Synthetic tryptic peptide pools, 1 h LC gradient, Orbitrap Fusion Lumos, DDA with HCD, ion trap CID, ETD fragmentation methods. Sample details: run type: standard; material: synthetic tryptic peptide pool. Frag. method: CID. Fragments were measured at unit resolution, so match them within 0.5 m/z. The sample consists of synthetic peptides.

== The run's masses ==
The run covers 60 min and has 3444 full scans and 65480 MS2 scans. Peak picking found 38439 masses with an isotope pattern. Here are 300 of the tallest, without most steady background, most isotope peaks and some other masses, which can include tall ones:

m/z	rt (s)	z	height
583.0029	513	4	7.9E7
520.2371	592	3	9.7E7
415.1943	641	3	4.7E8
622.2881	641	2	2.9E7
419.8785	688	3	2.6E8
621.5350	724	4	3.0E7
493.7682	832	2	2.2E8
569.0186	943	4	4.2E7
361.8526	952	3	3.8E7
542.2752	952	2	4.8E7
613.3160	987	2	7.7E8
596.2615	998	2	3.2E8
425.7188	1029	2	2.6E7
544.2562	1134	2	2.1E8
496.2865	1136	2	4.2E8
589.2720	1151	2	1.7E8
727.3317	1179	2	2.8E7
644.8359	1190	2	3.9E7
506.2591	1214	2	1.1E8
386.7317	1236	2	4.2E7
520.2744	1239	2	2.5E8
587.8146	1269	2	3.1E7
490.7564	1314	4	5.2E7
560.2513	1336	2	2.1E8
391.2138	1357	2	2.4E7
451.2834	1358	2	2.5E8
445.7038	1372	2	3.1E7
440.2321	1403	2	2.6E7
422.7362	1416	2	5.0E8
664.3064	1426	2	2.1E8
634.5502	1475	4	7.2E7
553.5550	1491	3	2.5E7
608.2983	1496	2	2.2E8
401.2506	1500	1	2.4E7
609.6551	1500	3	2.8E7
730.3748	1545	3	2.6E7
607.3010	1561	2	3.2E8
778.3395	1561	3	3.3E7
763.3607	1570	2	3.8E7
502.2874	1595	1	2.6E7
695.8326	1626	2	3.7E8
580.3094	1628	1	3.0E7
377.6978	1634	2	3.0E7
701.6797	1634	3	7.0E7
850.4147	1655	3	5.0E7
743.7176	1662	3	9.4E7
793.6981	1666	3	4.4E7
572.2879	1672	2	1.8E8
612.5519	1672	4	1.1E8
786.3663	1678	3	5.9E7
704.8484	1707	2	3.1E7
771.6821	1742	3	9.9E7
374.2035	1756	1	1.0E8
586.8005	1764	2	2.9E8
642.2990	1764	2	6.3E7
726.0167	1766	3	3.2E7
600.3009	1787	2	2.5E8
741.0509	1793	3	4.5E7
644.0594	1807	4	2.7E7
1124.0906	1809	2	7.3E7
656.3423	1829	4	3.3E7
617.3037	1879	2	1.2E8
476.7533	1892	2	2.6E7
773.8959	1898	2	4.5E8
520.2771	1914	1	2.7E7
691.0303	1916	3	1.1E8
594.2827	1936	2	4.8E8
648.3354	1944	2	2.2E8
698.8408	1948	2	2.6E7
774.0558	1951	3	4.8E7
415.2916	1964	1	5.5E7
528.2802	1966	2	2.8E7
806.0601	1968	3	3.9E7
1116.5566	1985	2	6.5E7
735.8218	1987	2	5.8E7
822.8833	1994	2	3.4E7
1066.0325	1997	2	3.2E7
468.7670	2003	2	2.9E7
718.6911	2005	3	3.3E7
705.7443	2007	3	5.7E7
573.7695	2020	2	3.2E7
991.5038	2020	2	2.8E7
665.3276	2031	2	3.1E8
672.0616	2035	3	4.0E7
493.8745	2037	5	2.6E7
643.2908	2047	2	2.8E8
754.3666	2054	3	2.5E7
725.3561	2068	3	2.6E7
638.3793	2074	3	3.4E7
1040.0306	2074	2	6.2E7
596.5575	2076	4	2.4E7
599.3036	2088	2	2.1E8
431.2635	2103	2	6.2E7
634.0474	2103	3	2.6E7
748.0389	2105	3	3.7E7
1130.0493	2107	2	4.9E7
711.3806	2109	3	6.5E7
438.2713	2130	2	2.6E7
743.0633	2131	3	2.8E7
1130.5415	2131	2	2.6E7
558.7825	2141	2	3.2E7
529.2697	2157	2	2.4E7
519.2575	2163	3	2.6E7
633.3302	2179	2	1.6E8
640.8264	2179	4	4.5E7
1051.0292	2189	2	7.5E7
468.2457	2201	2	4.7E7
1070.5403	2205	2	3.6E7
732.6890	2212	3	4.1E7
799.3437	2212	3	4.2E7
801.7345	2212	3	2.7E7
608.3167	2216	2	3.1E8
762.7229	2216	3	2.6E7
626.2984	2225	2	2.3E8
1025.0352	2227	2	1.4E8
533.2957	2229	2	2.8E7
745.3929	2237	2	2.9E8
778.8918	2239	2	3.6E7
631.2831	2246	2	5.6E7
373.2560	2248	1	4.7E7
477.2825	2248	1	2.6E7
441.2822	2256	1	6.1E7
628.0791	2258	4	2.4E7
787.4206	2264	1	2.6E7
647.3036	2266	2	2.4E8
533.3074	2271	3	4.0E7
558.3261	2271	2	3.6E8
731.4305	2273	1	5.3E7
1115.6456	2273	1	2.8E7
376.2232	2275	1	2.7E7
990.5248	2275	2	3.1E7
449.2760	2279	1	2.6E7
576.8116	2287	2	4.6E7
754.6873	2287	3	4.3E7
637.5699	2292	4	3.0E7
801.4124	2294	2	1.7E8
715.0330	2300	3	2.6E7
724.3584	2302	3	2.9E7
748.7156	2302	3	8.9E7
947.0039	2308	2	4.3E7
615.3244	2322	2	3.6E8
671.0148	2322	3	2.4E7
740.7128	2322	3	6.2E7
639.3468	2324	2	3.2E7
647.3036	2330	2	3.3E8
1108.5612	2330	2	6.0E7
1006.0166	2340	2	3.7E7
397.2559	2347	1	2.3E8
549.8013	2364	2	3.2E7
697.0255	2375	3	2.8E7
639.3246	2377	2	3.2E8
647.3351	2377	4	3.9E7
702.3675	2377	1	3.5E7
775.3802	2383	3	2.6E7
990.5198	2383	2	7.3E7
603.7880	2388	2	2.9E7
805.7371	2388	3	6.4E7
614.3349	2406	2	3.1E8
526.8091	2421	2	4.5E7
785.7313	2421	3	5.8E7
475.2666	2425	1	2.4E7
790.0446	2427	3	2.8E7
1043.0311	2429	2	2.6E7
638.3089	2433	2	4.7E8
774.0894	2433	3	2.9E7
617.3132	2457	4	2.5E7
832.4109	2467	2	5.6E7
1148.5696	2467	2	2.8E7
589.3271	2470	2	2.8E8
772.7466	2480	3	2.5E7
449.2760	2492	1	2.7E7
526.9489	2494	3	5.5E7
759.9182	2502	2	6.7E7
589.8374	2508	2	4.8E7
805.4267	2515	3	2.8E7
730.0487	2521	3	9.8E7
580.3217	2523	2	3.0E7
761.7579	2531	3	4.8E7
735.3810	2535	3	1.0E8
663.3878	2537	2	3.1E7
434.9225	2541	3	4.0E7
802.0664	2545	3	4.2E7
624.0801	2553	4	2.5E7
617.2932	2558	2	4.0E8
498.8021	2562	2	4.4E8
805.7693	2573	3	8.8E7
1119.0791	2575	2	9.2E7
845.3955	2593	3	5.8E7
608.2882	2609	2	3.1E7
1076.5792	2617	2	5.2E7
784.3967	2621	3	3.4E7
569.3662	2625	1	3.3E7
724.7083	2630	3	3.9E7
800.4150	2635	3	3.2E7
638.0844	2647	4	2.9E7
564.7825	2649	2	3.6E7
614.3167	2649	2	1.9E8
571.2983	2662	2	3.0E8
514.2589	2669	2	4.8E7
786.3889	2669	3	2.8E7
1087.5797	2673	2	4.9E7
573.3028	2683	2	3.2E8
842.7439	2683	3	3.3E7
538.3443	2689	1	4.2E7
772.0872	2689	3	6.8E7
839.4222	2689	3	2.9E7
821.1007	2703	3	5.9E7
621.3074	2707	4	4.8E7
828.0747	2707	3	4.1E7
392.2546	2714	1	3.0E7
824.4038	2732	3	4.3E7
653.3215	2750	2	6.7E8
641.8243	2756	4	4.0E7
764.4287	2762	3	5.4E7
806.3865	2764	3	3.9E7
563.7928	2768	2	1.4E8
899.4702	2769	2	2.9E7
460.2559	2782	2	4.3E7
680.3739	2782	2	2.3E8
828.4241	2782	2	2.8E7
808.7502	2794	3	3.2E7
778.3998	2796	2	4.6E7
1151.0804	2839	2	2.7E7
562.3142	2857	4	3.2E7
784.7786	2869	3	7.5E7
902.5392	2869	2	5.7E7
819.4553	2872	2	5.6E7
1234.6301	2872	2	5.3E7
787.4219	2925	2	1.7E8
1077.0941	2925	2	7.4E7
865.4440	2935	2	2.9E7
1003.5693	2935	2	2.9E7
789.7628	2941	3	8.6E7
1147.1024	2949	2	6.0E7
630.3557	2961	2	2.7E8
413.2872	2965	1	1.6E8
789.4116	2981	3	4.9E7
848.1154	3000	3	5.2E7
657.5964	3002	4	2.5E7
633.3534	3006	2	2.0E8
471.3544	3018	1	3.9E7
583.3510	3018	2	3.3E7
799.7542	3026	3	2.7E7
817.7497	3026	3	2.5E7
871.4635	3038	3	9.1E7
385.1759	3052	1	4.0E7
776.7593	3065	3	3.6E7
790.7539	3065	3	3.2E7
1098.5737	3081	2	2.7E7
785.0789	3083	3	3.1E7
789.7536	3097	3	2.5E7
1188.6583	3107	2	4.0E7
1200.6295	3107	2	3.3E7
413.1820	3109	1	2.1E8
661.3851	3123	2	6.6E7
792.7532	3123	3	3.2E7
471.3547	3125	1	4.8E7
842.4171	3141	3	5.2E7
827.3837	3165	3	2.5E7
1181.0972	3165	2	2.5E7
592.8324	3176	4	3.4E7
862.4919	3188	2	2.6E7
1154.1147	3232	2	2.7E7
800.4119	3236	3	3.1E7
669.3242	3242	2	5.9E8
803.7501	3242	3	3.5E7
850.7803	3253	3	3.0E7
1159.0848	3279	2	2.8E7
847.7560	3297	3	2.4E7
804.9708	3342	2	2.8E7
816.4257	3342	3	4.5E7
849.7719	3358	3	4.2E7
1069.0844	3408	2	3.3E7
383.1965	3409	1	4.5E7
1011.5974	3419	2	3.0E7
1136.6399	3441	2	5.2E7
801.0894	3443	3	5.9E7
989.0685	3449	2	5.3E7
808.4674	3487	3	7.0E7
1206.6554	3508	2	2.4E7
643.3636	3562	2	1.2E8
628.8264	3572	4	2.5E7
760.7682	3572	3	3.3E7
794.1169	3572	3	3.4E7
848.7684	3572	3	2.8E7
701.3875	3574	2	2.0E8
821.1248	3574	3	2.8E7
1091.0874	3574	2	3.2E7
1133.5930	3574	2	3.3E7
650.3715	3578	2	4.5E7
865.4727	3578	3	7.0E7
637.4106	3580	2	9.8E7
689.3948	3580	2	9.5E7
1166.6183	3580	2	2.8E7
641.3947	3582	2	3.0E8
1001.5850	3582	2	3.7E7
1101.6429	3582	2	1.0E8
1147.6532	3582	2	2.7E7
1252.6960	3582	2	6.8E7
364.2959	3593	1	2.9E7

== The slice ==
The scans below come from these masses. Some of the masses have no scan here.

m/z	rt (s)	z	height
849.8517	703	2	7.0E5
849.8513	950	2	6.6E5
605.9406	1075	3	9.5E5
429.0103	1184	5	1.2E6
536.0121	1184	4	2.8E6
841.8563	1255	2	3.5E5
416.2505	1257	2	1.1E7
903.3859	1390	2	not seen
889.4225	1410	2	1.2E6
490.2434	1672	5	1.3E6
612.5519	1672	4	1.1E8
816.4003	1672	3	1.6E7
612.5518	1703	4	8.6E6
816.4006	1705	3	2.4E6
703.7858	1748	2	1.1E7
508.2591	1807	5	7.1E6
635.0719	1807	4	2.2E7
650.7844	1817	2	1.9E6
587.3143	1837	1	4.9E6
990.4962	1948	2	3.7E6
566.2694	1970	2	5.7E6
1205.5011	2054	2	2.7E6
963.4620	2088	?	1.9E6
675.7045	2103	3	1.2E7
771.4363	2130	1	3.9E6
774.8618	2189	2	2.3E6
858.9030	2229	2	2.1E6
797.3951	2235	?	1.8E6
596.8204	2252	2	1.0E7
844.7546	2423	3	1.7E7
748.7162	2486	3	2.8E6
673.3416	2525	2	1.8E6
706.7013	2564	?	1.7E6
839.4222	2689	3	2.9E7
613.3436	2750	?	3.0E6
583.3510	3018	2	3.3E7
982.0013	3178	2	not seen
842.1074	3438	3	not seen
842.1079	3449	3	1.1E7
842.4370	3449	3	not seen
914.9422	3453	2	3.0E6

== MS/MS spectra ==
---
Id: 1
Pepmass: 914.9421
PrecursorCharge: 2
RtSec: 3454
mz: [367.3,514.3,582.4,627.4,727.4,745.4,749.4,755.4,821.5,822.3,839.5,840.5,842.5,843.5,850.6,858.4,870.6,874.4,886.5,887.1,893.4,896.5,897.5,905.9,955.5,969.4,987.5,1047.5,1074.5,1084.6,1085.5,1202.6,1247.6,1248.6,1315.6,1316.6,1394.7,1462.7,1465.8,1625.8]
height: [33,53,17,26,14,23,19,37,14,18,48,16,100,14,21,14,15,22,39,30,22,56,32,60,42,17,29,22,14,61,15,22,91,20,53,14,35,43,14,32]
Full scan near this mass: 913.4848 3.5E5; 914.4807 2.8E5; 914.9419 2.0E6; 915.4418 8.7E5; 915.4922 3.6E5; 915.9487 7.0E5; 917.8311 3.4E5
Rank 1: FSEAFYEISQIFYGK [very high]
Marked peaks: y3 at 367.3, y4 at 514.3, y5 at 627.4, y6 at 755.4, y7 at 842.5, y8 at 955.5, y9 at 1084.6, y10 at 1247.6, y11 at 1394.7, y12 at 1465.8, b5 at 582.4, b6 at 745.4, b7 at 874.4, b8 at 987.5, b9 at 1074.5, b10 at 1202.6, b11 at 1315.6, b12 at 1462.7, b13 at 1625.8, b6-18 at 727.4, b8-18 at 969.4, p-18^2 at 905.9, y7 13C at 843.5, y9 13C at 1085.5, y10 13C at 1248.6, b11 13C at 1316.6

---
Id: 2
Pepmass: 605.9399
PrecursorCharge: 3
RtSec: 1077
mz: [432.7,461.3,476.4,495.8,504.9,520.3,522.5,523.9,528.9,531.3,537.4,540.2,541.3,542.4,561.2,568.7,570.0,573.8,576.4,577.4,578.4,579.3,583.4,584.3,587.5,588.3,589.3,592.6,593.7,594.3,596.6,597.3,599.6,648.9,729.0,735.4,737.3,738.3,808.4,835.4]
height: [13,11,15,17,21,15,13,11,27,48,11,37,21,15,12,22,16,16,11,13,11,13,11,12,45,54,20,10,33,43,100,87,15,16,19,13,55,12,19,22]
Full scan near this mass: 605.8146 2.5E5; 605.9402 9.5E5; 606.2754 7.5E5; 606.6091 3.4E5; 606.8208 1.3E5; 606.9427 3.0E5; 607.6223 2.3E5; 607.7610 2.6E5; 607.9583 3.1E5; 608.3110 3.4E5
Rank 1: no peptide assigned

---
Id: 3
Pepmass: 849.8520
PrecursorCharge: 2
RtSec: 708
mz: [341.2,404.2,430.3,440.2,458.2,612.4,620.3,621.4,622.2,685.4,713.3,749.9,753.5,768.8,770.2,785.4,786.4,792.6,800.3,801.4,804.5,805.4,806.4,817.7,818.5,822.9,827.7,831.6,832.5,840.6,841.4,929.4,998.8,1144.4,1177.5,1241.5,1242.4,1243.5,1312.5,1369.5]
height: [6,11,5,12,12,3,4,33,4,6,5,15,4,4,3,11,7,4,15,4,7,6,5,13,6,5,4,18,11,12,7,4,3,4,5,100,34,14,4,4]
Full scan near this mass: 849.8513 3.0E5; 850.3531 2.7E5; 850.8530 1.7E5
Rank 1: EGALSPSQESM[+15.9949]C[+57.0215]SGDK [low]; EGALPSSQESM[+15.9949]C[+57.0215]SGDK [very low]
Marked peaks for the first candidate: y6 at 713.3, y7 at 800.3, y8 at 929.4, y10 at 1144.4, y11 at 1241.5, y11^2 at 621.4, y15^2 at 785.4, b5 at 458.2, b8 at 770.2, b5-18 at 440.2, b8-17 at 753.5, a5 at 430.3, p-18^2 at 840.6, y7 13C at 801.4, y11 13C at 1242.4

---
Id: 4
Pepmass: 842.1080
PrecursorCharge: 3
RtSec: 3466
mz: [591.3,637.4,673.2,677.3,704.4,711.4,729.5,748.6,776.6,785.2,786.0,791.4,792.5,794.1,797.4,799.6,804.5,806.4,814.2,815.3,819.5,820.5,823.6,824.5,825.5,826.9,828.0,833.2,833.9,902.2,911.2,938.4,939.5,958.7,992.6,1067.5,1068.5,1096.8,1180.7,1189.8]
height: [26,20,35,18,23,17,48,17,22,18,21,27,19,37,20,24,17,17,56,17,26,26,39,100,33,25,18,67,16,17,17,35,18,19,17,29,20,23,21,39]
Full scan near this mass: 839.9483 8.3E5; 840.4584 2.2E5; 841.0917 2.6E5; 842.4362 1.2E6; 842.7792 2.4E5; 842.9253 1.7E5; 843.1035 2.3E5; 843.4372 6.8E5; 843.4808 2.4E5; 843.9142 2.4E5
Rank 1: AGAQTLLTFRDVAIEFSLEEWK [high]
Marked peaks: y4 at 591.3, y5 at 704.4, y6 at 791.4, y7 at 938.4, y8 at 1067.5, y9 at 1180.7, b13^2 at 673.2, b14^2 at 729.5, b15^2 at 794.1, b17^2 at 911.2, b20^2 at 1096.8, b21^2 at 1189.8, b17-18^2 at 902.2, b18-18^2 at 958.7, b12^2 or b7-18 at 637.4, y7 13C at 939.5, y8 13C at 1068.5

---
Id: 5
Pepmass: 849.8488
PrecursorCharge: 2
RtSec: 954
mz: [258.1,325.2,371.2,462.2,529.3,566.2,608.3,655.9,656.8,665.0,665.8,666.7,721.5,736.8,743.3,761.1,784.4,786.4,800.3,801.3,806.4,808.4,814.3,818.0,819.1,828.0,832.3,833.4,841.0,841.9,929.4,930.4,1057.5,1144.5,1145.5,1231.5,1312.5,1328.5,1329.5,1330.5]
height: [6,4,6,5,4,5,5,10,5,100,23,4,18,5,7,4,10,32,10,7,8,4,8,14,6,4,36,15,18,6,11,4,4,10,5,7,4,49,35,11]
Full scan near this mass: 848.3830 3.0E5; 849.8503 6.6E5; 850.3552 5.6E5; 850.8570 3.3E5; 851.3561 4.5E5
Rank 1: EGALPSSQESM[+15.9949]C[+57.0215]SGDK [very high]
Marked peaks: y5 at 566.2, y7 at 800.3, y8 at 929.4, y9 at 1057.5, y9^2 at 529.3, y10 at 1144.5, y11 at 1231.5, y12 at 1328.5, y12^2 at 665.0, y13^2 at 721.5, b3 at 258.1, b4 at 371.2, y12-18^2 at 655.9, p-18^2 at 841.0, y8 13C at 930.4, y10 13C at 1145.5, y12 13C at 1329.5

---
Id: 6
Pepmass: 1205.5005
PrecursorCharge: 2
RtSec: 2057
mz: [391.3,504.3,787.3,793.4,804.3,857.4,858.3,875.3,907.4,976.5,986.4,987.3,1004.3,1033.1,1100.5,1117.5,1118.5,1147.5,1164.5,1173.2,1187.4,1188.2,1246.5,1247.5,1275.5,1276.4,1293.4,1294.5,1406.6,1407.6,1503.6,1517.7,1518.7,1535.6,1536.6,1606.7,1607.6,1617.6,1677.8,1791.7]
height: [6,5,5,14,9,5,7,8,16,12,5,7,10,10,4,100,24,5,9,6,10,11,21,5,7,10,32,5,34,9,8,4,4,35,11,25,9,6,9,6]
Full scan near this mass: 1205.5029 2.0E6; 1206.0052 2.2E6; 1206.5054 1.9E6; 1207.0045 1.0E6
Rank 1: DTEIC[+57.0215]NAAEC[+57.0215]EPLNC[+57.0215]ELSER [very high]
Marked peaks: y3 at 391.3, y4 at 504.3, y6 at 793.4, y7 at 907.4, y9 at 1117.5, y10 at 1246.5, y11 at 1406.6, y12 at 1535.6, y13 at 1606.7, y14 at 1677.8, y15 at 1791.7, y16^2 at 976.5, y17^2 at 1033.1, b7 at 804.3, b8 at 875.3, b9 at 1004.3, b10 at 1164.5, b11 at 1293.4, b13 at 1503.6, b14 at 1617.6, y9-17 at 1100.5, y12-18 at 1517.7, y12-17 at 1518.7, b7-17 at 787.3, b8-18 at 857.4, b8-17 at 858.3, b9-18 at 986.4, b9-17 at 987.3, b10-17 at 1147.5, b11-18 at 1275.5, b11-17 at 1276.4, y9 13C at 1118.5, y10 13C at 1247.5, b11 13C at 1294.5, y11 13C at 1407.6, y12 13C at 1536.6, y13 13C at 1607.6

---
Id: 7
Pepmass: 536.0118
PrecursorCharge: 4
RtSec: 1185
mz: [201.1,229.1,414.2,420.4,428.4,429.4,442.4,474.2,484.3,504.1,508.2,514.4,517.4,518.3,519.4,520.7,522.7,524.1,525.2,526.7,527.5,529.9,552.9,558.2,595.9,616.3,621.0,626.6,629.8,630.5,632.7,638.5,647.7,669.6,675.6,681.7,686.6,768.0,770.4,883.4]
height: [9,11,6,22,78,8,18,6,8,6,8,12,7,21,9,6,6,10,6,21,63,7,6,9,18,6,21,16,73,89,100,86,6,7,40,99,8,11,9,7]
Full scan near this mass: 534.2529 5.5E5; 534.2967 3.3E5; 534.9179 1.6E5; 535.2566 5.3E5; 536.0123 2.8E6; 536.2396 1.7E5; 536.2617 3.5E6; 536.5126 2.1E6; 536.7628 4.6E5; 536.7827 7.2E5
Rank 1: VEQLHYIPGHHTC[+57.0215]YTASK [very high]
Marked peaks: y8^2 at 484.3, y9^2 at 552.9, y11^2 at 629.8, y11^3 at 420.4, y12^2 at 686.6, y13^2 at 768.0, y14^3 at 558.2, y15^3 at 595.9, y16^3 at 638.5, y17^3 at 681.7, b2 at 229.1, b6 at 770.4, b7 at 883.4, b7^2 at 442.4, y11-18^2 at 621.0, a2 at 201.1

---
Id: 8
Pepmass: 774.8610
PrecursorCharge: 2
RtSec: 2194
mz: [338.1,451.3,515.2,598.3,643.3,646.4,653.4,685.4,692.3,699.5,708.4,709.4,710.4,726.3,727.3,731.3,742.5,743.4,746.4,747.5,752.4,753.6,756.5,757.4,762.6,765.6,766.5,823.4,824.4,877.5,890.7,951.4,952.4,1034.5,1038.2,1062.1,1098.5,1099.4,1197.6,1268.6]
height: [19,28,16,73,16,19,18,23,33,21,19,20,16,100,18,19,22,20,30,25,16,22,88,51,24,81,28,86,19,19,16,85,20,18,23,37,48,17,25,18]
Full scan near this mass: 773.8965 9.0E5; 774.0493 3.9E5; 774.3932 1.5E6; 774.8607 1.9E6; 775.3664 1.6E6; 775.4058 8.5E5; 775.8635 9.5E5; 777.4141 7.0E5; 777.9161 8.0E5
Rank 1: SHLIFPQPNYADM[+15.9949] [very high]
Marked peaks: y4 at 515.2, y6 at 726.3, y8 at 951.4, y9 at 1098.5, y12^2 at 731.3, b3 at 338.1, b4 at 451.3, b5 at 598.3, b7 at 823.4, b9 at 1034.5, b10 at 1197.6, b11 at 1268.6, b12^2 at 692.3, p-18^2 at 765.6, y6 13C at 727.3, b7 13C at 824.4, y8 13C at 952.4, y9 13C at 1099.4

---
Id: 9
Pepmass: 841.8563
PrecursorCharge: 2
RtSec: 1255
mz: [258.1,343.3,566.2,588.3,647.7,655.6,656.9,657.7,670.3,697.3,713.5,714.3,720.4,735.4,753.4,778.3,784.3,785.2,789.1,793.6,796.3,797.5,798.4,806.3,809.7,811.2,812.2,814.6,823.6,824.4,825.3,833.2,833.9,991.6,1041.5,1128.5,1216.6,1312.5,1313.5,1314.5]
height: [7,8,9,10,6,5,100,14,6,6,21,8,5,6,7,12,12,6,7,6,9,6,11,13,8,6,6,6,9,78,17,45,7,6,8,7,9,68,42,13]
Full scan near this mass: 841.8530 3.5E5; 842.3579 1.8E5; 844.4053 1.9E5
Relative to scan 5, the neutral mass is about 15.98 Da lighter. The peaks in common include scan 5's b3 and y5. Moved by the same mass, divided by the ion's charge: that scan's y7 to 784.3, y9 to 1041.5, y10 to 1128.5, y12 to 1312.5, y12^2 to 656.9.
Rank 1: EGALPSSQESMC[+57.0215]SGDK [high]
Marked peaks: y5 at 566.2, y6 at 697.3, y7 at 784.3, y9 at 1041.5, y10 at 1128.5, y12 at 1312.5, y12^2 at 656.9, y13^2 at 713.5, b3 at 258.1, b8-17 at 753.4, a4 at 343.3, p-18^2 at 833.2, y7 13C at 785.2, y12 13C at 1313.5

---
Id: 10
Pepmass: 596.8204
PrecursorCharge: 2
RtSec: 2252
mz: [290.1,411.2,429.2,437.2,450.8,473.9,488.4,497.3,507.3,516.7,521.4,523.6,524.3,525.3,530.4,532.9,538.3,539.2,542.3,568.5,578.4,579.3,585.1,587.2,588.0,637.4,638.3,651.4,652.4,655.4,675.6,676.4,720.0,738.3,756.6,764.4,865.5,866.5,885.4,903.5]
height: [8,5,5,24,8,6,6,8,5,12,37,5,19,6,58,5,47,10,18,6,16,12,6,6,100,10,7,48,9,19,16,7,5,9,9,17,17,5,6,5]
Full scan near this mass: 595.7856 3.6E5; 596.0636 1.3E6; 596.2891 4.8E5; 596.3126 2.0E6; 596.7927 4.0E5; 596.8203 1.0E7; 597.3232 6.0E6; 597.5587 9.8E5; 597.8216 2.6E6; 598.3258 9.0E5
Rank 1: AGAQTLLTFRD [very high]
Marked peaks: y2 at 290.1, y3 at 437.2, y4 at 538.3, y5 at 651.4, y6 at 764.4, y7 at 865.5, y8^2 at 497.3, y9^2 at 532.9, b5 at 429.2, b6 at 542.3, b7 at 655.4, b8 at 756.6, b9 at 903.5, b10^2 at 530.4, b5-18 at 411.2, b6-18 at 524.3, b7-18 at 637.4, b8-18 at 738.3, b9-18 at 885.4, p-18^2 at 588.0, y4 13C at 539.2, y5 13C at 652.4, y7 13C at 866.5

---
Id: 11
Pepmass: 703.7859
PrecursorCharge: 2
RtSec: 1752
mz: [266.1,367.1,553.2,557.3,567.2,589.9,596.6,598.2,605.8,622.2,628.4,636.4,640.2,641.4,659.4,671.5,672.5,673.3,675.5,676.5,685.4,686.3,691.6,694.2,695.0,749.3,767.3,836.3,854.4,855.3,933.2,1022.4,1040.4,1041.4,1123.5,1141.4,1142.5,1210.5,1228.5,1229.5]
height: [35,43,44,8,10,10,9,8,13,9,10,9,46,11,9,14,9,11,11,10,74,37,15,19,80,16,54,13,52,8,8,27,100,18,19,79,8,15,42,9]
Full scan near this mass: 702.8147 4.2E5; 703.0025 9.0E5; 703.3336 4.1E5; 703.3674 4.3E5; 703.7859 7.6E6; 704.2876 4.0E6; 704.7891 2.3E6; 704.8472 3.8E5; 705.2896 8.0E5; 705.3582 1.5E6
Rank 1: AQHDDSLSWTSC[+57.0215] [very high]
Marked peaks: y2 at 266.1, y3 at 367.1, y4 at 553.2, y5 at 640.2, b5 at 567.2, b7 at 767.3, b8 at 854.4, b9 at 1040.4, b10 at 1141.4, b11 at 1228.5, y5-18 at 622.2, y11-18^2 at 659.4, b7-18 at 749.3, b8-18 at 836.3, b9-18 at 1022.4, b10-18 at 1123.5, b11-18 at 1210.5, p-18^2 at 695.0, y5 13C at 641.4, b8 13C at 855.3, b9 13C at 1041.4, b10 13C at 1142.5, b11 13C at 1229.5

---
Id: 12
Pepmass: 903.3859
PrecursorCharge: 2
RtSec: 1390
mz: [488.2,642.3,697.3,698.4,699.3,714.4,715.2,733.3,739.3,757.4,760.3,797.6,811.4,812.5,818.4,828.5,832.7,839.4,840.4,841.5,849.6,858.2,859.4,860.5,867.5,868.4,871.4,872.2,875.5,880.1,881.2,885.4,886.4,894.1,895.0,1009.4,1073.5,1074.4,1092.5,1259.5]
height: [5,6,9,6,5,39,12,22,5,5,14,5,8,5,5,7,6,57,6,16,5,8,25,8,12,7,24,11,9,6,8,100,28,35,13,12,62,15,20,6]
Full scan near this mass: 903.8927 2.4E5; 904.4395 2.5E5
Rank 1: PTTC[+57.0215]SGEPM[+15.9949]DPEEIAR [high]
Marked peaks: y4 at 488.2, y6 at 714.4, y9 at 1073.5, y11 at 1259.5, b7 at 733.3, b10 at 1092.5, y6-17 at 697.3, y7-18 at 811.4, p-18^2 at 894.1

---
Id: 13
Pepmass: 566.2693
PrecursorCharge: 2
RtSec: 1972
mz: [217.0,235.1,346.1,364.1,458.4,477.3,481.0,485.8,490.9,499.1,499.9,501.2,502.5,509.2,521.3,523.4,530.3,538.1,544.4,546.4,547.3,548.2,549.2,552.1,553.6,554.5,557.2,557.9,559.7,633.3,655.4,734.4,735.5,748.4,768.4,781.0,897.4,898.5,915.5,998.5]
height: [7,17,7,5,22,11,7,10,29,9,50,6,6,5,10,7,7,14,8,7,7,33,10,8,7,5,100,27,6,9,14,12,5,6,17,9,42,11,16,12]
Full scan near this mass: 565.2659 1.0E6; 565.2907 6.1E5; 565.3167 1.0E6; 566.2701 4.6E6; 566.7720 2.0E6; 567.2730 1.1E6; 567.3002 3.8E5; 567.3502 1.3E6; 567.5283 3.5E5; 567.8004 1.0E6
Rank 1: DTFLRTYTD [very high]
Marked peaks: y2 at 235.1, y4 at 499.1, y5 at 655.4, y6 at 768.4, y7 at 915.5, y7^2 at 458.4, b3 at 364.1, b4 at 477.3, b5 at 633.3, b6 at 734.4, b7 at 897.4, b8 at 998.5, b3-18 at 346.1, b8^2 or y8-18^2 at 499.9, p-18^2 at 557.2, b6 13C at 735.5

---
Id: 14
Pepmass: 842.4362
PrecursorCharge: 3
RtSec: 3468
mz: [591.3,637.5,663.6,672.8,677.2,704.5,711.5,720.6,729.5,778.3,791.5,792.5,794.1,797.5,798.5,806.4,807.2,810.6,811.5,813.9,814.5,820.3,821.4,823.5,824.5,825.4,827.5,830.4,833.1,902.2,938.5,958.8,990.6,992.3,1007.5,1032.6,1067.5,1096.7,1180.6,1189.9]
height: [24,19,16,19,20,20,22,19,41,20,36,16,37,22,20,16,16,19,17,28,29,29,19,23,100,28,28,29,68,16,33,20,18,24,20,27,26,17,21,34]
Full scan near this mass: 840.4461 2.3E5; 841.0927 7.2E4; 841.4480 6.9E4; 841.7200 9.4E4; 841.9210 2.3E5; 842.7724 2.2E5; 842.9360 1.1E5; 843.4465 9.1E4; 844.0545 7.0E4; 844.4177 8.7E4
Rank 1: AGAQTLLTFRDVAIEFSLEEWK isolated at M+1 [low]; AGAQ[+0.9840]TLLTFRDVAIEFSLEEWK [very low]
Marked peaks for the first candidate: y4 at 591.3, y5 at 704.5, y6 at 791.5, y7 at 938.5, y8 at 1067.5, y9 at 1180.6, y16^2 at 992.3, b13^2 at 672.8, b14^2 at 729.5, b15^2 at 794.1, b20^2 at 1096.7, b21^2 at 1189.9, b14-18^2 at 720.6, b17-18^2 at 902.2, b12^2 or b7-18 at 637.5, y6 13C at 792.5

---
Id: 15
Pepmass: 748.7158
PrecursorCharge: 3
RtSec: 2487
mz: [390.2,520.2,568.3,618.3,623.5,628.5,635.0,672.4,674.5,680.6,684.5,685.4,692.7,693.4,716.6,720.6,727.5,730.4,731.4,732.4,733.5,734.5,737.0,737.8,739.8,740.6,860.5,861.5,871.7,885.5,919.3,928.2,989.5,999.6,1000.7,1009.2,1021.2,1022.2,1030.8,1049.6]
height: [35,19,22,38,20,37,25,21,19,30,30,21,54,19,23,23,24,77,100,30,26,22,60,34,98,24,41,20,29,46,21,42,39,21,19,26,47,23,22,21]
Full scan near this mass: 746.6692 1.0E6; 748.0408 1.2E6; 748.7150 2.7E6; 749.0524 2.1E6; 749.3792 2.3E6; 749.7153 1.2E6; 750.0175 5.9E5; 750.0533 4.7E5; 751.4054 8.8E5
Rank 1: VFTHSSLLNQQEEIDIWGK [very high]
Marked peaks: y3 at 390.2, y5 at 618.3, y6 at 731.4, y7 at 860.5, y8 at 989.5, y10^2 at 623.5, y11^2 at 680.6, y12^2 at 737.0, b8 at 885.5, b11^2 at 628.5, b12^2 at 692.7, b16^2 at 928.2, b17^2 at 1021.2, b18^2 at 1049.6, b15^2 or y15-18^2 at 871.7, b9 or y17^2 at 999.6, y6 13C at 732.4, y7 13C at 861.5

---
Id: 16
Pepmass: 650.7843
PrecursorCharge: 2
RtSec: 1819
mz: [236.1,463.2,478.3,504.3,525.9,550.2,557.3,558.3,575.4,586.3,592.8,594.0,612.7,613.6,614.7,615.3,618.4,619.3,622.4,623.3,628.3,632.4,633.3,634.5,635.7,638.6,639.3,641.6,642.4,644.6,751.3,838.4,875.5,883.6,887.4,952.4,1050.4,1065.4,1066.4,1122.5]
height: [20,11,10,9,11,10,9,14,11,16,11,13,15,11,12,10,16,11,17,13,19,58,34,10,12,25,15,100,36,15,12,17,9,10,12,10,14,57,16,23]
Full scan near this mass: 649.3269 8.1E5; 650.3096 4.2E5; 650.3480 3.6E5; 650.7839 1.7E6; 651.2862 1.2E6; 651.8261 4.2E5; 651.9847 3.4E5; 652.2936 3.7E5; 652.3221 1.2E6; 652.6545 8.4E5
Rank 1: SYYSHLSGGLGC[+57.0215] [very high]
Marked peaks: y2 at 236.1, y5 at 463.2, y6 at 550.2, y9 at 887.4, y10 at 1050.4, y10^2 at 525.9, b6 at 751.3, b7 at 838.4, b9 at 952.4, b10 at 1065.4, b11 at 1122.5, p-18^2 at 641.6, b10 13C at 1066.4

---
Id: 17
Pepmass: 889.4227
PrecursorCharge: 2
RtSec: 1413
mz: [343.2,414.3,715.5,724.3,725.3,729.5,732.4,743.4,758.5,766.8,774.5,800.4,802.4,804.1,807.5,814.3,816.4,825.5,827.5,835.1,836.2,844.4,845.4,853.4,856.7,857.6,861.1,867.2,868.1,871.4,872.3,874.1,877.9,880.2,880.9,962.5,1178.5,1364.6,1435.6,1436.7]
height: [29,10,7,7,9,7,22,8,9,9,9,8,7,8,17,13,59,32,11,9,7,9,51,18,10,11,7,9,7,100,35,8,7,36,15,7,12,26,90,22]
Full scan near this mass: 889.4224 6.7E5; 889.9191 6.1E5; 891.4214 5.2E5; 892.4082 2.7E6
Rank 1: SNLPVHQDASEGEAPVQ [high]
Marked peaks: y3 at 343.2, y4 at 414.3, y7 at 729.5, y8 at 816.4, y14^2 at 732.4, b9 at 962.5, b11 at 1178.5, b13 at 1364.6, b14 at 1435.6, b15^2 at 766.8, b7-18 at 758.5, b16-18^2 at 807.5, p-18^2 at 880.2, b14 13C at 1436.7

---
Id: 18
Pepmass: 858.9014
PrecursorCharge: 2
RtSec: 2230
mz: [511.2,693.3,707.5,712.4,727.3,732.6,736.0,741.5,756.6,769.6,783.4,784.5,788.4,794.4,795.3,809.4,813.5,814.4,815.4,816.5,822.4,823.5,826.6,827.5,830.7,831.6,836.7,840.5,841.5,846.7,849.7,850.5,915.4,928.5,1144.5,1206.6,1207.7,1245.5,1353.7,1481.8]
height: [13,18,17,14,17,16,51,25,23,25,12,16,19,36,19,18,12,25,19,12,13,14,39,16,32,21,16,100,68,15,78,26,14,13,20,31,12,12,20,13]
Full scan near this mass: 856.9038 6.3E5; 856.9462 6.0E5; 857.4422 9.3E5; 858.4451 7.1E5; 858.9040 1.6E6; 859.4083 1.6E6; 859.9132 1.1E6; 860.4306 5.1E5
Rank 1: VFGPATTQKEFFQGC[+57.0215] [high]
Marked peaks: y4 at 511.2, y7 at 915.4, y9 at 1144.5, y10 at 1245.5, y12^2 at 707.5, y13^2 at 736.0, y14^2 at 809.4, b11 at 1206.6, b12 at 1353.7, b13 at 1481.8, b13^2 at 741.5, b8-18 at 784.5, p-18^2 at 849.7, b11 13C at 1207.7

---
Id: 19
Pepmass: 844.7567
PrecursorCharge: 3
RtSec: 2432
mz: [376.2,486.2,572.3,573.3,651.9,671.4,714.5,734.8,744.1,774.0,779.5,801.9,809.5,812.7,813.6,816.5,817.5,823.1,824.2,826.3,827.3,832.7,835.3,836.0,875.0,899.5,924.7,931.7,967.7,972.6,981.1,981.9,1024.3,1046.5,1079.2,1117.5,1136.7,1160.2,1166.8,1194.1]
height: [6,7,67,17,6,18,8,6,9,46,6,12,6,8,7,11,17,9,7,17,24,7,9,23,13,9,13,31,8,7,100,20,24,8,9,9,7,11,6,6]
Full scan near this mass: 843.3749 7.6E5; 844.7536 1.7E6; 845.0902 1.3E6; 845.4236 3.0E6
Rank 1: ISGLDPHQQYYIAM[+15.9949]DIVPVDNK [very high]
Marked peaks: y3 at 376.2, y5 at 572.3, y6 at 671.4, y8 at 899.5, y9 at 1046.5, y10 at 1117.5, y17^2 at 1024.3, y20^2 at 1166.8, b5 at 486.2, b11^2 at 651.9, b13^2 at 744.1, b14^2 at 817.5, b15^2 at 875.0, b16^2 at 931.7, b17^2 at 981.1, b19^2 at 1079.2, b20^2 at 1136.7, b13-18^2 at 734.8, y5 13C at 573.3

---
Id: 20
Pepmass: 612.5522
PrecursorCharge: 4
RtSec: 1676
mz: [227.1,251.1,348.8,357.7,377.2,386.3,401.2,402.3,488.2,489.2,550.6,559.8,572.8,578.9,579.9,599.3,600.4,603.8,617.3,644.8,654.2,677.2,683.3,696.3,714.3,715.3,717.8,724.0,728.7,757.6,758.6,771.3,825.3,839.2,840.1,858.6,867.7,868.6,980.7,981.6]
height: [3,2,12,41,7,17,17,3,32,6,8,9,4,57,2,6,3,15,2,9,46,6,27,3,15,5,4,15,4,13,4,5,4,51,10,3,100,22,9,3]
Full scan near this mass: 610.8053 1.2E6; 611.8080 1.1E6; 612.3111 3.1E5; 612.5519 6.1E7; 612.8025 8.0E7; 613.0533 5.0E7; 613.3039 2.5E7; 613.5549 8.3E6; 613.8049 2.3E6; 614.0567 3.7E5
Rank 1: DYDVHHLHRGLLGYGPESPER [very high]
Marked peaks: y3 at 401.2, y4 at 488.2, y5 at 617.3, y6 at 714.3, y6^2 at 357.7, y7 at 771.3, y7^2 at 386.3, y19^3 at 724.0, b12^2 at 728.7, b13^2 at 757.6, b14^2 at 839.2, b14^3 at 559.8, b15^2 at 867.7, b15^3 at 578.9, b17^2 at 980.7, b17^3 at 654.2, b18^3 at 683.3, y5-18 at 599.3, y6-18 at 696.3, a2 at 251.1, y3 13C at 402.3, y4 13C at 489.2, y5-18 13C at 600.4, y6 13C at 715.3

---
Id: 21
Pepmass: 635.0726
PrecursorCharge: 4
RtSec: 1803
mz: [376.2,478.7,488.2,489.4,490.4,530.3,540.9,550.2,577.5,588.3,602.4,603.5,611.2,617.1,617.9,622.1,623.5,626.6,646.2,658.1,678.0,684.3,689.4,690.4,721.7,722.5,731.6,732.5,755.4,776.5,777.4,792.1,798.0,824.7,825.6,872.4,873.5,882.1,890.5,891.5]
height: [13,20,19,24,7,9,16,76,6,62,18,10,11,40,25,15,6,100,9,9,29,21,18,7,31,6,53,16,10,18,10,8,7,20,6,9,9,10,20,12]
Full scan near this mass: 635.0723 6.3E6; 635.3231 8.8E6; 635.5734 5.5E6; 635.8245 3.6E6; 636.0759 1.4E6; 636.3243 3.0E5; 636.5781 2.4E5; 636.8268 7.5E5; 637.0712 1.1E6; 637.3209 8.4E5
Rank 1: PKTHISNNHGNNFWNSSLLTQK [very high]
Marked peaks: y3 at 376.2, y4 at 489.4, y5 at 602.4, y6 at 689.4, y7 at 776.5, y8 at 890.5, b5 at 577.5, b12^2 at 658.1, b13^2 at 731.6, b14^2 at 824.7, b14^3 at 550.2, b15^3 at 588.3, b16^3 at 617.1, b19^3 at 721.7, b21^3 at 798.0, y13^2 or b20^3 at 755.4, y4 13C at 490.4, y6 13C at 690.4, y7 13C at 777.4, y8 13C at 891.5

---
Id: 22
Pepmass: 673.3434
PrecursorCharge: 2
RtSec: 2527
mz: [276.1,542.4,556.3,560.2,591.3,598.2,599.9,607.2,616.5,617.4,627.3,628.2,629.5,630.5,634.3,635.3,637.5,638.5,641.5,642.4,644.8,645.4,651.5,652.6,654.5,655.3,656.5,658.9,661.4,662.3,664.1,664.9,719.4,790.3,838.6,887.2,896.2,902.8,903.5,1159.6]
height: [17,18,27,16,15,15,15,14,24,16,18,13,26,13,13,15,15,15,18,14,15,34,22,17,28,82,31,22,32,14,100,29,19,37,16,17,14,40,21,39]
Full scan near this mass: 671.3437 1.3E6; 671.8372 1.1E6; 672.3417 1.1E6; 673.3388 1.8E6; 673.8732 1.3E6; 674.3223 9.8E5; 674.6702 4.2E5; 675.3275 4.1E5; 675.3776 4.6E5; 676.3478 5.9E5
Rank 1: ASVQGLAGAFGAEPA [very high]
Marked peaks: y6 at 591.3, y8 at 719.4, y9 at 790.3, y10 at 903.5, b6 at 556.3, b7 at 627.3, b13 at 1159.6, p-18^2 at 664.1

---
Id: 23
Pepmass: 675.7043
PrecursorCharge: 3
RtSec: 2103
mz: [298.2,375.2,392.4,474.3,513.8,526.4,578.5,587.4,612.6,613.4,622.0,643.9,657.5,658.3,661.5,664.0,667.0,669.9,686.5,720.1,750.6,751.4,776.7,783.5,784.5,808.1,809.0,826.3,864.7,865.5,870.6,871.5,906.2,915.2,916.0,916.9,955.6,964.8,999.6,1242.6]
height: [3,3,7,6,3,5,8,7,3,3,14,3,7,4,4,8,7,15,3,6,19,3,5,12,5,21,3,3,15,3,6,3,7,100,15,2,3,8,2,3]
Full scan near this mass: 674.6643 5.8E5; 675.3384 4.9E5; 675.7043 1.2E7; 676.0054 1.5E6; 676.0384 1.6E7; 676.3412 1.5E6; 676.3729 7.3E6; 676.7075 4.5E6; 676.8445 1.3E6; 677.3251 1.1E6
Rank 1: PVTLDGERSAESPVLVVTR [very high]
Marked peaks: y3 at 375.2, y4 at 474.3, y5 at 587.4, y6 at 686.5, y7 at 783.5, y7^2 at 392.4, y8 at 870.6, y9 at 999.6, y12^2 at 657.5, y14^2 at 750.6, y15^2 at 808.1, y16^2 at 864.7, y17^2 at 915.2, y18^2 at 964.8, b3 at 298.2, b5 at 526.4, b10^2 at 513.8, b11^2 at 578.5, b12 at 1242.6, b12^2 at 622.0, b14^2 at 720.1, b15^2 at 776.7, b13-18^2 at 661.5, p-18^3 at 669.9, y7 13C at 784.5, y8 13C at 871.5

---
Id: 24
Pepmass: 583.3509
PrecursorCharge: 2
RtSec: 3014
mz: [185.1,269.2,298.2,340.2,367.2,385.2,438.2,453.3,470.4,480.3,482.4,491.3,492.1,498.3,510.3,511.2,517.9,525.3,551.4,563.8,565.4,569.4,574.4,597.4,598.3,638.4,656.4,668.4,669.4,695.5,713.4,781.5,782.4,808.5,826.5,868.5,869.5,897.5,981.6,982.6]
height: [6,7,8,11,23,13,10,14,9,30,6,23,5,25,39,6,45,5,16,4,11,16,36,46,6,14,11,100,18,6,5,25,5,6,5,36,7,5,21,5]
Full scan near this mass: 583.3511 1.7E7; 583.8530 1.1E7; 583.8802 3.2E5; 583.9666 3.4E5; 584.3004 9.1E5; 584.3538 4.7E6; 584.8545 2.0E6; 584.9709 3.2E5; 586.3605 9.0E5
Rank 1: LALSIASGLAHL [very high]
Marked peaks: y2 at 269.2, y3 at 340.2, y4 at 453.3, y5 at 510.3, y6 at 597.4, y7 at 668.4, y8 at 781.5, y9 at 868.5, y10 at 981.6, y10^2 at 491.3, b2 at 185.1, b3 at 298.2, b4 at 385.2, b5 at 498.3, b6 at 569.4, b7 at 656.4, b8 at 713.4, b9 at 826.5, b10 at 897.5, y10-18^2 at 482.4, b4-18 at 367.2, b5-18 at 480.3, b6-18 at 551.4, b7-18 at 638.4, b8-18 at 695.5, b9-18 at 808.5, a5 at 470.4, b11^2 or y11-18^2 at 517.9, p-18^2 at 574.4, y5 13C at 511.2, y6 13C at 598.3, y7 13C at 669.4, y8 13C at 782.4, y10 13C at 982.6

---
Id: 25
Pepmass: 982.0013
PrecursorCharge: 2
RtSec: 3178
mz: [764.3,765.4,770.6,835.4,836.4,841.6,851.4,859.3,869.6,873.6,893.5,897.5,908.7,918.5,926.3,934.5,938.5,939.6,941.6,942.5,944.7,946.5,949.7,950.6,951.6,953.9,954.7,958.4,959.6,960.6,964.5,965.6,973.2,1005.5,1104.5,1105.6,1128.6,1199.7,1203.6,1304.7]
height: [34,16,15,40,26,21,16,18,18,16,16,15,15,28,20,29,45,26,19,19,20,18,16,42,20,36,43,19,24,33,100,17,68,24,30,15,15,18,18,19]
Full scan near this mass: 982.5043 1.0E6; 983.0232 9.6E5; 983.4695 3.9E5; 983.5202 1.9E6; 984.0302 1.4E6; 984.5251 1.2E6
Rank 1: GLGGYGAALVVAVAAM[+15.9949]GDAGAR [high]
Marked peaks: y8 at 764.3, y9 at 835.4, y10 at 934.5, y11 at 1005.5, y12 at 1104.5, y13 at 1203.6, y21^2 at 953.9, b11 at 958.4, b13 at 1128.6, b14 at 1199.7, b10-18 at 841.6, p-18^2 at 973.2, y8 13C at 765.4, y9 13C at 836.4, y12 13C at 1105.6

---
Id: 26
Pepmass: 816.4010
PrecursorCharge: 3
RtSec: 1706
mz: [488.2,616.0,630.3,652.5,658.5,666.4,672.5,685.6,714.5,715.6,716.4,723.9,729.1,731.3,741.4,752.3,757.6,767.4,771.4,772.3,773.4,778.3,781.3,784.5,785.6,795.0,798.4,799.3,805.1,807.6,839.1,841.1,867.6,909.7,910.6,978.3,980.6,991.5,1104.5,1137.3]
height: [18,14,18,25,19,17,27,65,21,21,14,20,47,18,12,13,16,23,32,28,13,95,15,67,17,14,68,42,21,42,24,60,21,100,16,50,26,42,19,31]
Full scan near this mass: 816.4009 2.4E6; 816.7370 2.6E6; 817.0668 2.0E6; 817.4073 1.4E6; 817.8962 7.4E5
Same neutral mass as scan 20, at another charge and at about the same time. The peaks in common include scan 20's b13^2, b14^2, b15^2, b17^2, y4, y6, y7 and y19^3.
Rank 1: DYDVHHLHRGLLGYGPESPER [very high]
Marked peaks: y4 at 488.2, y6 at 714.5, y7 at 771.4, y9 at 991.5, y10 at 1104.5, y14^2 at 784.5, y15^2 at 841.1, y16^2 at 909.7, y17^2 at 978.3, y17^3 at 652.5, y18^3 at 685.6, y19^3 at 723.9, y20^3 at 778.3, b5 at 630.3, b6 at 767.4, b10^2 at 616.0, b11^2 at 672.5, b12^2 at 729.1, b13^2 at 757.6, b14^2 at 839.1, b15^2 at 867.6, b17^2 at 980.6, b20^2 at 1137.3, b19^3 or y13^2 at 715.6

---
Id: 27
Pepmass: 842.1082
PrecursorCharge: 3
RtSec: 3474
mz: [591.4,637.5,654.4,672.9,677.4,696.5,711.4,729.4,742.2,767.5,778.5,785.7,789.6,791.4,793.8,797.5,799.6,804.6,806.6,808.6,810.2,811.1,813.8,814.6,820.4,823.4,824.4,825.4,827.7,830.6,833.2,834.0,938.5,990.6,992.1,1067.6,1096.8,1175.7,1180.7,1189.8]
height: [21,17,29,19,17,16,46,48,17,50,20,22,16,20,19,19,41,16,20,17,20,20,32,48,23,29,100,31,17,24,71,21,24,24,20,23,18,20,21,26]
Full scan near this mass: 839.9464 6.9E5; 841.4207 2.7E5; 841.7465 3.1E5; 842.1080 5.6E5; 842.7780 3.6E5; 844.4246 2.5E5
Same precursor as scan 4 and at about the same time. Recurring here: that scan's b13^2, b14^2, b20^2, y4, y6, y7, y8 and y9.
Rank 1: AGAQTLLTFRDVAIEFSLEEWK [high]
Marked peaks: y4 at 591.4, y6 at 791.4, y7 at 938.5, y8 at 1067.6, y9 at 1180.7, y16^2 at 992.1, y20^3 at 799.6, b13^2 at 672.9, b14^2 at 729.4, b20^2 at 1096.8, b12^2 or b7-18 at 637.5, b21^2 or y20-18^2 at 1189.8

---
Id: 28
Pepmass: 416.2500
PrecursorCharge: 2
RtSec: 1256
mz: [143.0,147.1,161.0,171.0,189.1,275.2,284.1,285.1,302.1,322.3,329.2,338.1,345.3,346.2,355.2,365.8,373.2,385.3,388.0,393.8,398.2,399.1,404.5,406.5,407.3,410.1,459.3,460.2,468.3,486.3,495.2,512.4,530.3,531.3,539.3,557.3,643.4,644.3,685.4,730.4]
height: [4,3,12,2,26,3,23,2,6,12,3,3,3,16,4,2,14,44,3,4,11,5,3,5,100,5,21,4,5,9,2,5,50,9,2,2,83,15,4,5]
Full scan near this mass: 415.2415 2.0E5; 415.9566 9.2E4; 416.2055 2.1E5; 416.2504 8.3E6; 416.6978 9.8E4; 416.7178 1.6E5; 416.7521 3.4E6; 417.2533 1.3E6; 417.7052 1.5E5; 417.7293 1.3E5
Rank 1: TSLAIAQK [very high]
Marked peaks: y1 at 147.1, y2 at 275.2, y3 at 346.2, y4 at 459.3, y5 at 530.3, y6 at 643.4, y6^2 at 322.3, y7 at 730.4, y7^2 at 365.8, b2 at 189.1, b3 at 302.1, b4 at 373.2, b5 at 486.3, b6 at 557.3, b7 at 685.4, y3-17 at 329.2, b2-18 at 171.0, b3-18 at 284.1, b4-18 at 355.2, b5-18 at 468.3, b6-18 at 539.3, a2 at 161.0, p-18^2 at 407.3, y4 13C at 460.2, y5 13C at 531.3, y6 13C at 644.3

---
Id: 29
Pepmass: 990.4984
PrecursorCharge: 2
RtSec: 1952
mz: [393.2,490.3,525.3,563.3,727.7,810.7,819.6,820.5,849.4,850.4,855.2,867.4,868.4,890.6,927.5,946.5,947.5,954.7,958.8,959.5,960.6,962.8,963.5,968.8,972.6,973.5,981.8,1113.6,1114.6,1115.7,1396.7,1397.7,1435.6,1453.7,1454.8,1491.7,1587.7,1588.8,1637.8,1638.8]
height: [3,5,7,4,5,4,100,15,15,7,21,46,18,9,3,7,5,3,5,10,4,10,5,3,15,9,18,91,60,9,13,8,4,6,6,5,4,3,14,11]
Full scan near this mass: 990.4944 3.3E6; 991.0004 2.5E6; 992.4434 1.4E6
Rank 1: TAVAPSGPGEPGPPSDAVFAR [high]
Marked peaks: y3 at 393.2, y5 at 563.3, y9 at 959.5, y11 at 1113.6, y14 at 1396.7, y15 at 1453.7, y17 at 1637.8, y17^2 at 819.6, y18^2 at 855.2, b10 at 867.4, b18 at 1587.7, y15-18 at 1435.6, b10-18 at 849.4, b11-18 at 946.5, p-18^2 at 981.8, b10-18 13C at 850.4, b10 13C at 868.4, y9 13C at 960.6, y11 13C at 1114.6, y14 13C at 1397.7, y15 13C at 1454.8, b18 13C at 1588.8, y17 13C at 1638.8

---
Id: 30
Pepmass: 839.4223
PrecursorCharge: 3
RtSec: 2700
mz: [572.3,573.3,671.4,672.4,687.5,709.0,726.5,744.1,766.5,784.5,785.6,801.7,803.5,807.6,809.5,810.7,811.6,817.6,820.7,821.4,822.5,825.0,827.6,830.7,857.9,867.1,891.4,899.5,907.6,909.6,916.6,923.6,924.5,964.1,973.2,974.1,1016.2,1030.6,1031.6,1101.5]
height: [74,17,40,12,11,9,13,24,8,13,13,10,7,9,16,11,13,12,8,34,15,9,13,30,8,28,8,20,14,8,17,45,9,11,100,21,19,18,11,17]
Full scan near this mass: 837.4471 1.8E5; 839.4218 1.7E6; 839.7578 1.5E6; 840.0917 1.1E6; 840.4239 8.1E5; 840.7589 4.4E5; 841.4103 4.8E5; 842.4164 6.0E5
Relative to scan 19, this peptide measures about 16.00 Da lighter. Recurring here: scan 19's b13^2, y5, y6 and y8. Moved by the same mass, divided by the ion's charge: scan 19's b14^2 to 809.5, b15^2 to 867.1, b16^2 to 923.6, b17^2 to 973.2, y9 to 1030.6.
Rank 1: ISGLDPHQQYYIAMDIVPVDNK [high]
Marked peaks: y5 at 572.3, y6 at 671.4, y7 at 784.5, y8 at 899.5, y9 at 1030.6, y10 at 1101.5, y17^2 at 1016.2, b13^2 at 744.1, b14^2 at 809.5, b15^2 at 867.1, b16^2 at 923.6, b17^2 at 973.2, y7-18 at 766.5, b15-18^2 at 857.9, b17-18^2 at 964.1, y5 13C at 573.3, y6 13C at 672.4, y9 13C at 1031.6

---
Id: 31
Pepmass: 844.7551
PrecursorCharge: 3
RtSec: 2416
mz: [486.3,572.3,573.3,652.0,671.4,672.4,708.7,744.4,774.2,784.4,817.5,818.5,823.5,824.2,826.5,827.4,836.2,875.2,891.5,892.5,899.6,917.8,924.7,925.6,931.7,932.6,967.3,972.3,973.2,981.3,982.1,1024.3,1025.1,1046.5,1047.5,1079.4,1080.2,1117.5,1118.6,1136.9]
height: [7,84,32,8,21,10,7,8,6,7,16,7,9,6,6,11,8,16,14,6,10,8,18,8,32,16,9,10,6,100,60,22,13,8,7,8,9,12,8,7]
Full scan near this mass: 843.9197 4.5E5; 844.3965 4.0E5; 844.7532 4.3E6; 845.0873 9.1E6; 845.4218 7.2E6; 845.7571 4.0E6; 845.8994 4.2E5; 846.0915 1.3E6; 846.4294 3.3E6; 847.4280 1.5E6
Same precursor as scan 19 and at about the same time. The peaks in common include scan 19's b17^2, b19^2, y5, y6, y8, y9, y10 and y17^2.
Rank 1: ISGLDPHQQYYIAM[+15.9949]DIVPVDNK [high]
Marked peaks: y5 at 572.3, y6 at 671.4, y7 at 784.4, y8 at 899.6, y9 at 1046.5, y10 at 1117.5, y17^2 at 1024.3, b5 at 486.3, b11^2 at 652.0, b12^2 at 708.7, b14^2 at 817.5, b15^2 at 875.2, b16^2 at 931.7, b17^2 at 981.3, b19^2 at 1079.4, y5 13C at 573.3, y6 13C at 672.4, y9 13C at 1047.5, y10 13C at 1118.6

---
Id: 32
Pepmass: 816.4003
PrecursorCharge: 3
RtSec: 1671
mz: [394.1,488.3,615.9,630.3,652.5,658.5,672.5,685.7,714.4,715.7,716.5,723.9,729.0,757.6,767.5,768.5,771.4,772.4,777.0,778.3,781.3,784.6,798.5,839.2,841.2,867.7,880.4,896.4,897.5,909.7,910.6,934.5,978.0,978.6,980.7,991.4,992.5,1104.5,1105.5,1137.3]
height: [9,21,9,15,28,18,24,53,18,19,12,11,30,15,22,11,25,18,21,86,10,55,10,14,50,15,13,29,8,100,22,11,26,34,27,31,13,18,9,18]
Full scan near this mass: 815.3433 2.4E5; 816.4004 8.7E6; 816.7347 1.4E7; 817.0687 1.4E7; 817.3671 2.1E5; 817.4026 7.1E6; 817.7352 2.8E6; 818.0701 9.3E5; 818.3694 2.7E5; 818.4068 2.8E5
The same neutral mass as scan 20, in a different charge state and at about the same time. Recurring here: that scan's b13^2, b14^2, b15^2, b17^2, y4, y6, y7 and y19^3.
Rank 1: DYDVHHLHRGLLGYGPESPER [very high]
Marked peaks: y4 at 488.3, y6 at 714.4, y7 at 771.4, y8 at 934.5, y9 at 991.4, y10 at 1104.5, y14^2 at 784.6, y15^2 at 841.2, y16^2 at 909.7, y17^2 at 978.0, y17^3 at 652.5, y18^3 at 685.7, y19^3 at 723.9, y20^3 at 778.3, b3 at 394.1, b5 at 630.3, b7 at 880.4, b10^2 at 615.9, b11^2 at 672.5, b12^2 at 729.0, b13^2 at 757.6, b14^2 at 839.2, b15^2 at 867.7, b17^2 at 980.7, b20^2 at 1137.3, y13^2 or b19^3 at 715.7, y9 13C at 992.5, y10 13C at 1105.5

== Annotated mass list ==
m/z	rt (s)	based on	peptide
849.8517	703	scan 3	EGALSPSQESM[+15.9949]C[+57.0215]SGDK (uncertain)
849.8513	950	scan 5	EGALPSSQESM[+15.9949]C[+57.0215]SGDK
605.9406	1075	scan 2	unlabelled
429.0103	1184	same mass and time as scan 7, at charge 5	VEQLHYIPGHHTC[+57.0215]YTASK
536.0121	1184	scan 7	VEQLHYIPGHHTC[+57.0215]YTASK
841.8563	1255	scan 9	EGALPSSQESMC[+57.0215]SGDK
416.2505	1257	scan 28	TSLAIAQK
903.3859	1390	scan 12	PTTC[+57.0215]SGEPM[+15.9949]DPEEIAR
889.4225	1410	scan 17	SNLPVHQDASEGEAPVQ
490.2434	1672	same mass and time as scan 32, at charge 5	DYDVHHLHRGLLGYGPESPER
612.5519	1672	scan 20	DYDVHHLHRGLLGYGPESPER
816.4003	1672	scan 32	DYDVHHLHRGLLGYGPESPER
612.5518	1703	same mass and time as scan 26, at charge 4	DYDVHHLHRGLLGYGPESPER
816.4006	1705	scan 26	DYDVHHLHRGLLGYGPESPER
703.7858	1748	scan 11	AQHDDSLSWTSC[+57.0215]
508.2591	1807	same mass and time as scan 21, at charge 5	PKTHISNNHGNNFWNSSLLTQK
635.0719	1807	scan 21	PKTHISNNHGNNFWNSSLLTQK
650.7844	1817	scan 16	SYYSHLSGGLGC[+57.0215]
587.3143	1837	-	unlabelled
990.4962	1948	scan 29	TAVAPSGPGEPGPPSDAVFAR
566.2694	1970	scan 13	DTFLRTYTD
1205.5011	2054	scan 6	DTEIC[+57.0215]NAAEC[+57.0215]EPLNC[+57.0215]ELSER
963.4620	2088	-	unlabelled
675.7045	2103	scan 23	PVTLDGERSAESPVLVVTR
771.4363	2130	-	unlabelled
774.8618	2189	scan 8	SHLIFPQPNYADM[+15.9949]
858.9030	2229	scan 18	VFGPATTQKEFFQGC[+57.0215]
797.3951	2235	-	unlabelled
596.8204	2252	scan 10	AGAQTLLTFRD
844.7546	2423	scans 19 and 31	ISGLDPHQQYYIAM[+15.9949]DIVPVDNK
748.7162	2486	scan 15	VFTHSSLLNQQEEIDIWGK
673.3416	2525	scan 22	ASVQGLAGAFGAEPA
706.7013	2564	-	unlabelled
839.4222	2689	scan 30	ISGLDPHQQYYIAMDIVPVDNK
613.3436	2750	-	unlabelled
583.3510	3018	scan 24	LALSIASGLAHL
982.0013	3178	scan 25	GLGGYGAALVVAVAAM[+15.9949]GDAGAR
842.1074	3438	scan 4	AGAQTLLTFRDVAIEFSLEEWK
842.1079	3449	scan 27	AGAQTLLTFRDVAIEFSLEEWK
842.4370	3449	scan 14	AGAQTLLTFRDVAIEFSLEEWK isolated at M+1 (only a guess)
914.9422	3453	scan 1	FSEAFYEISQIFYGK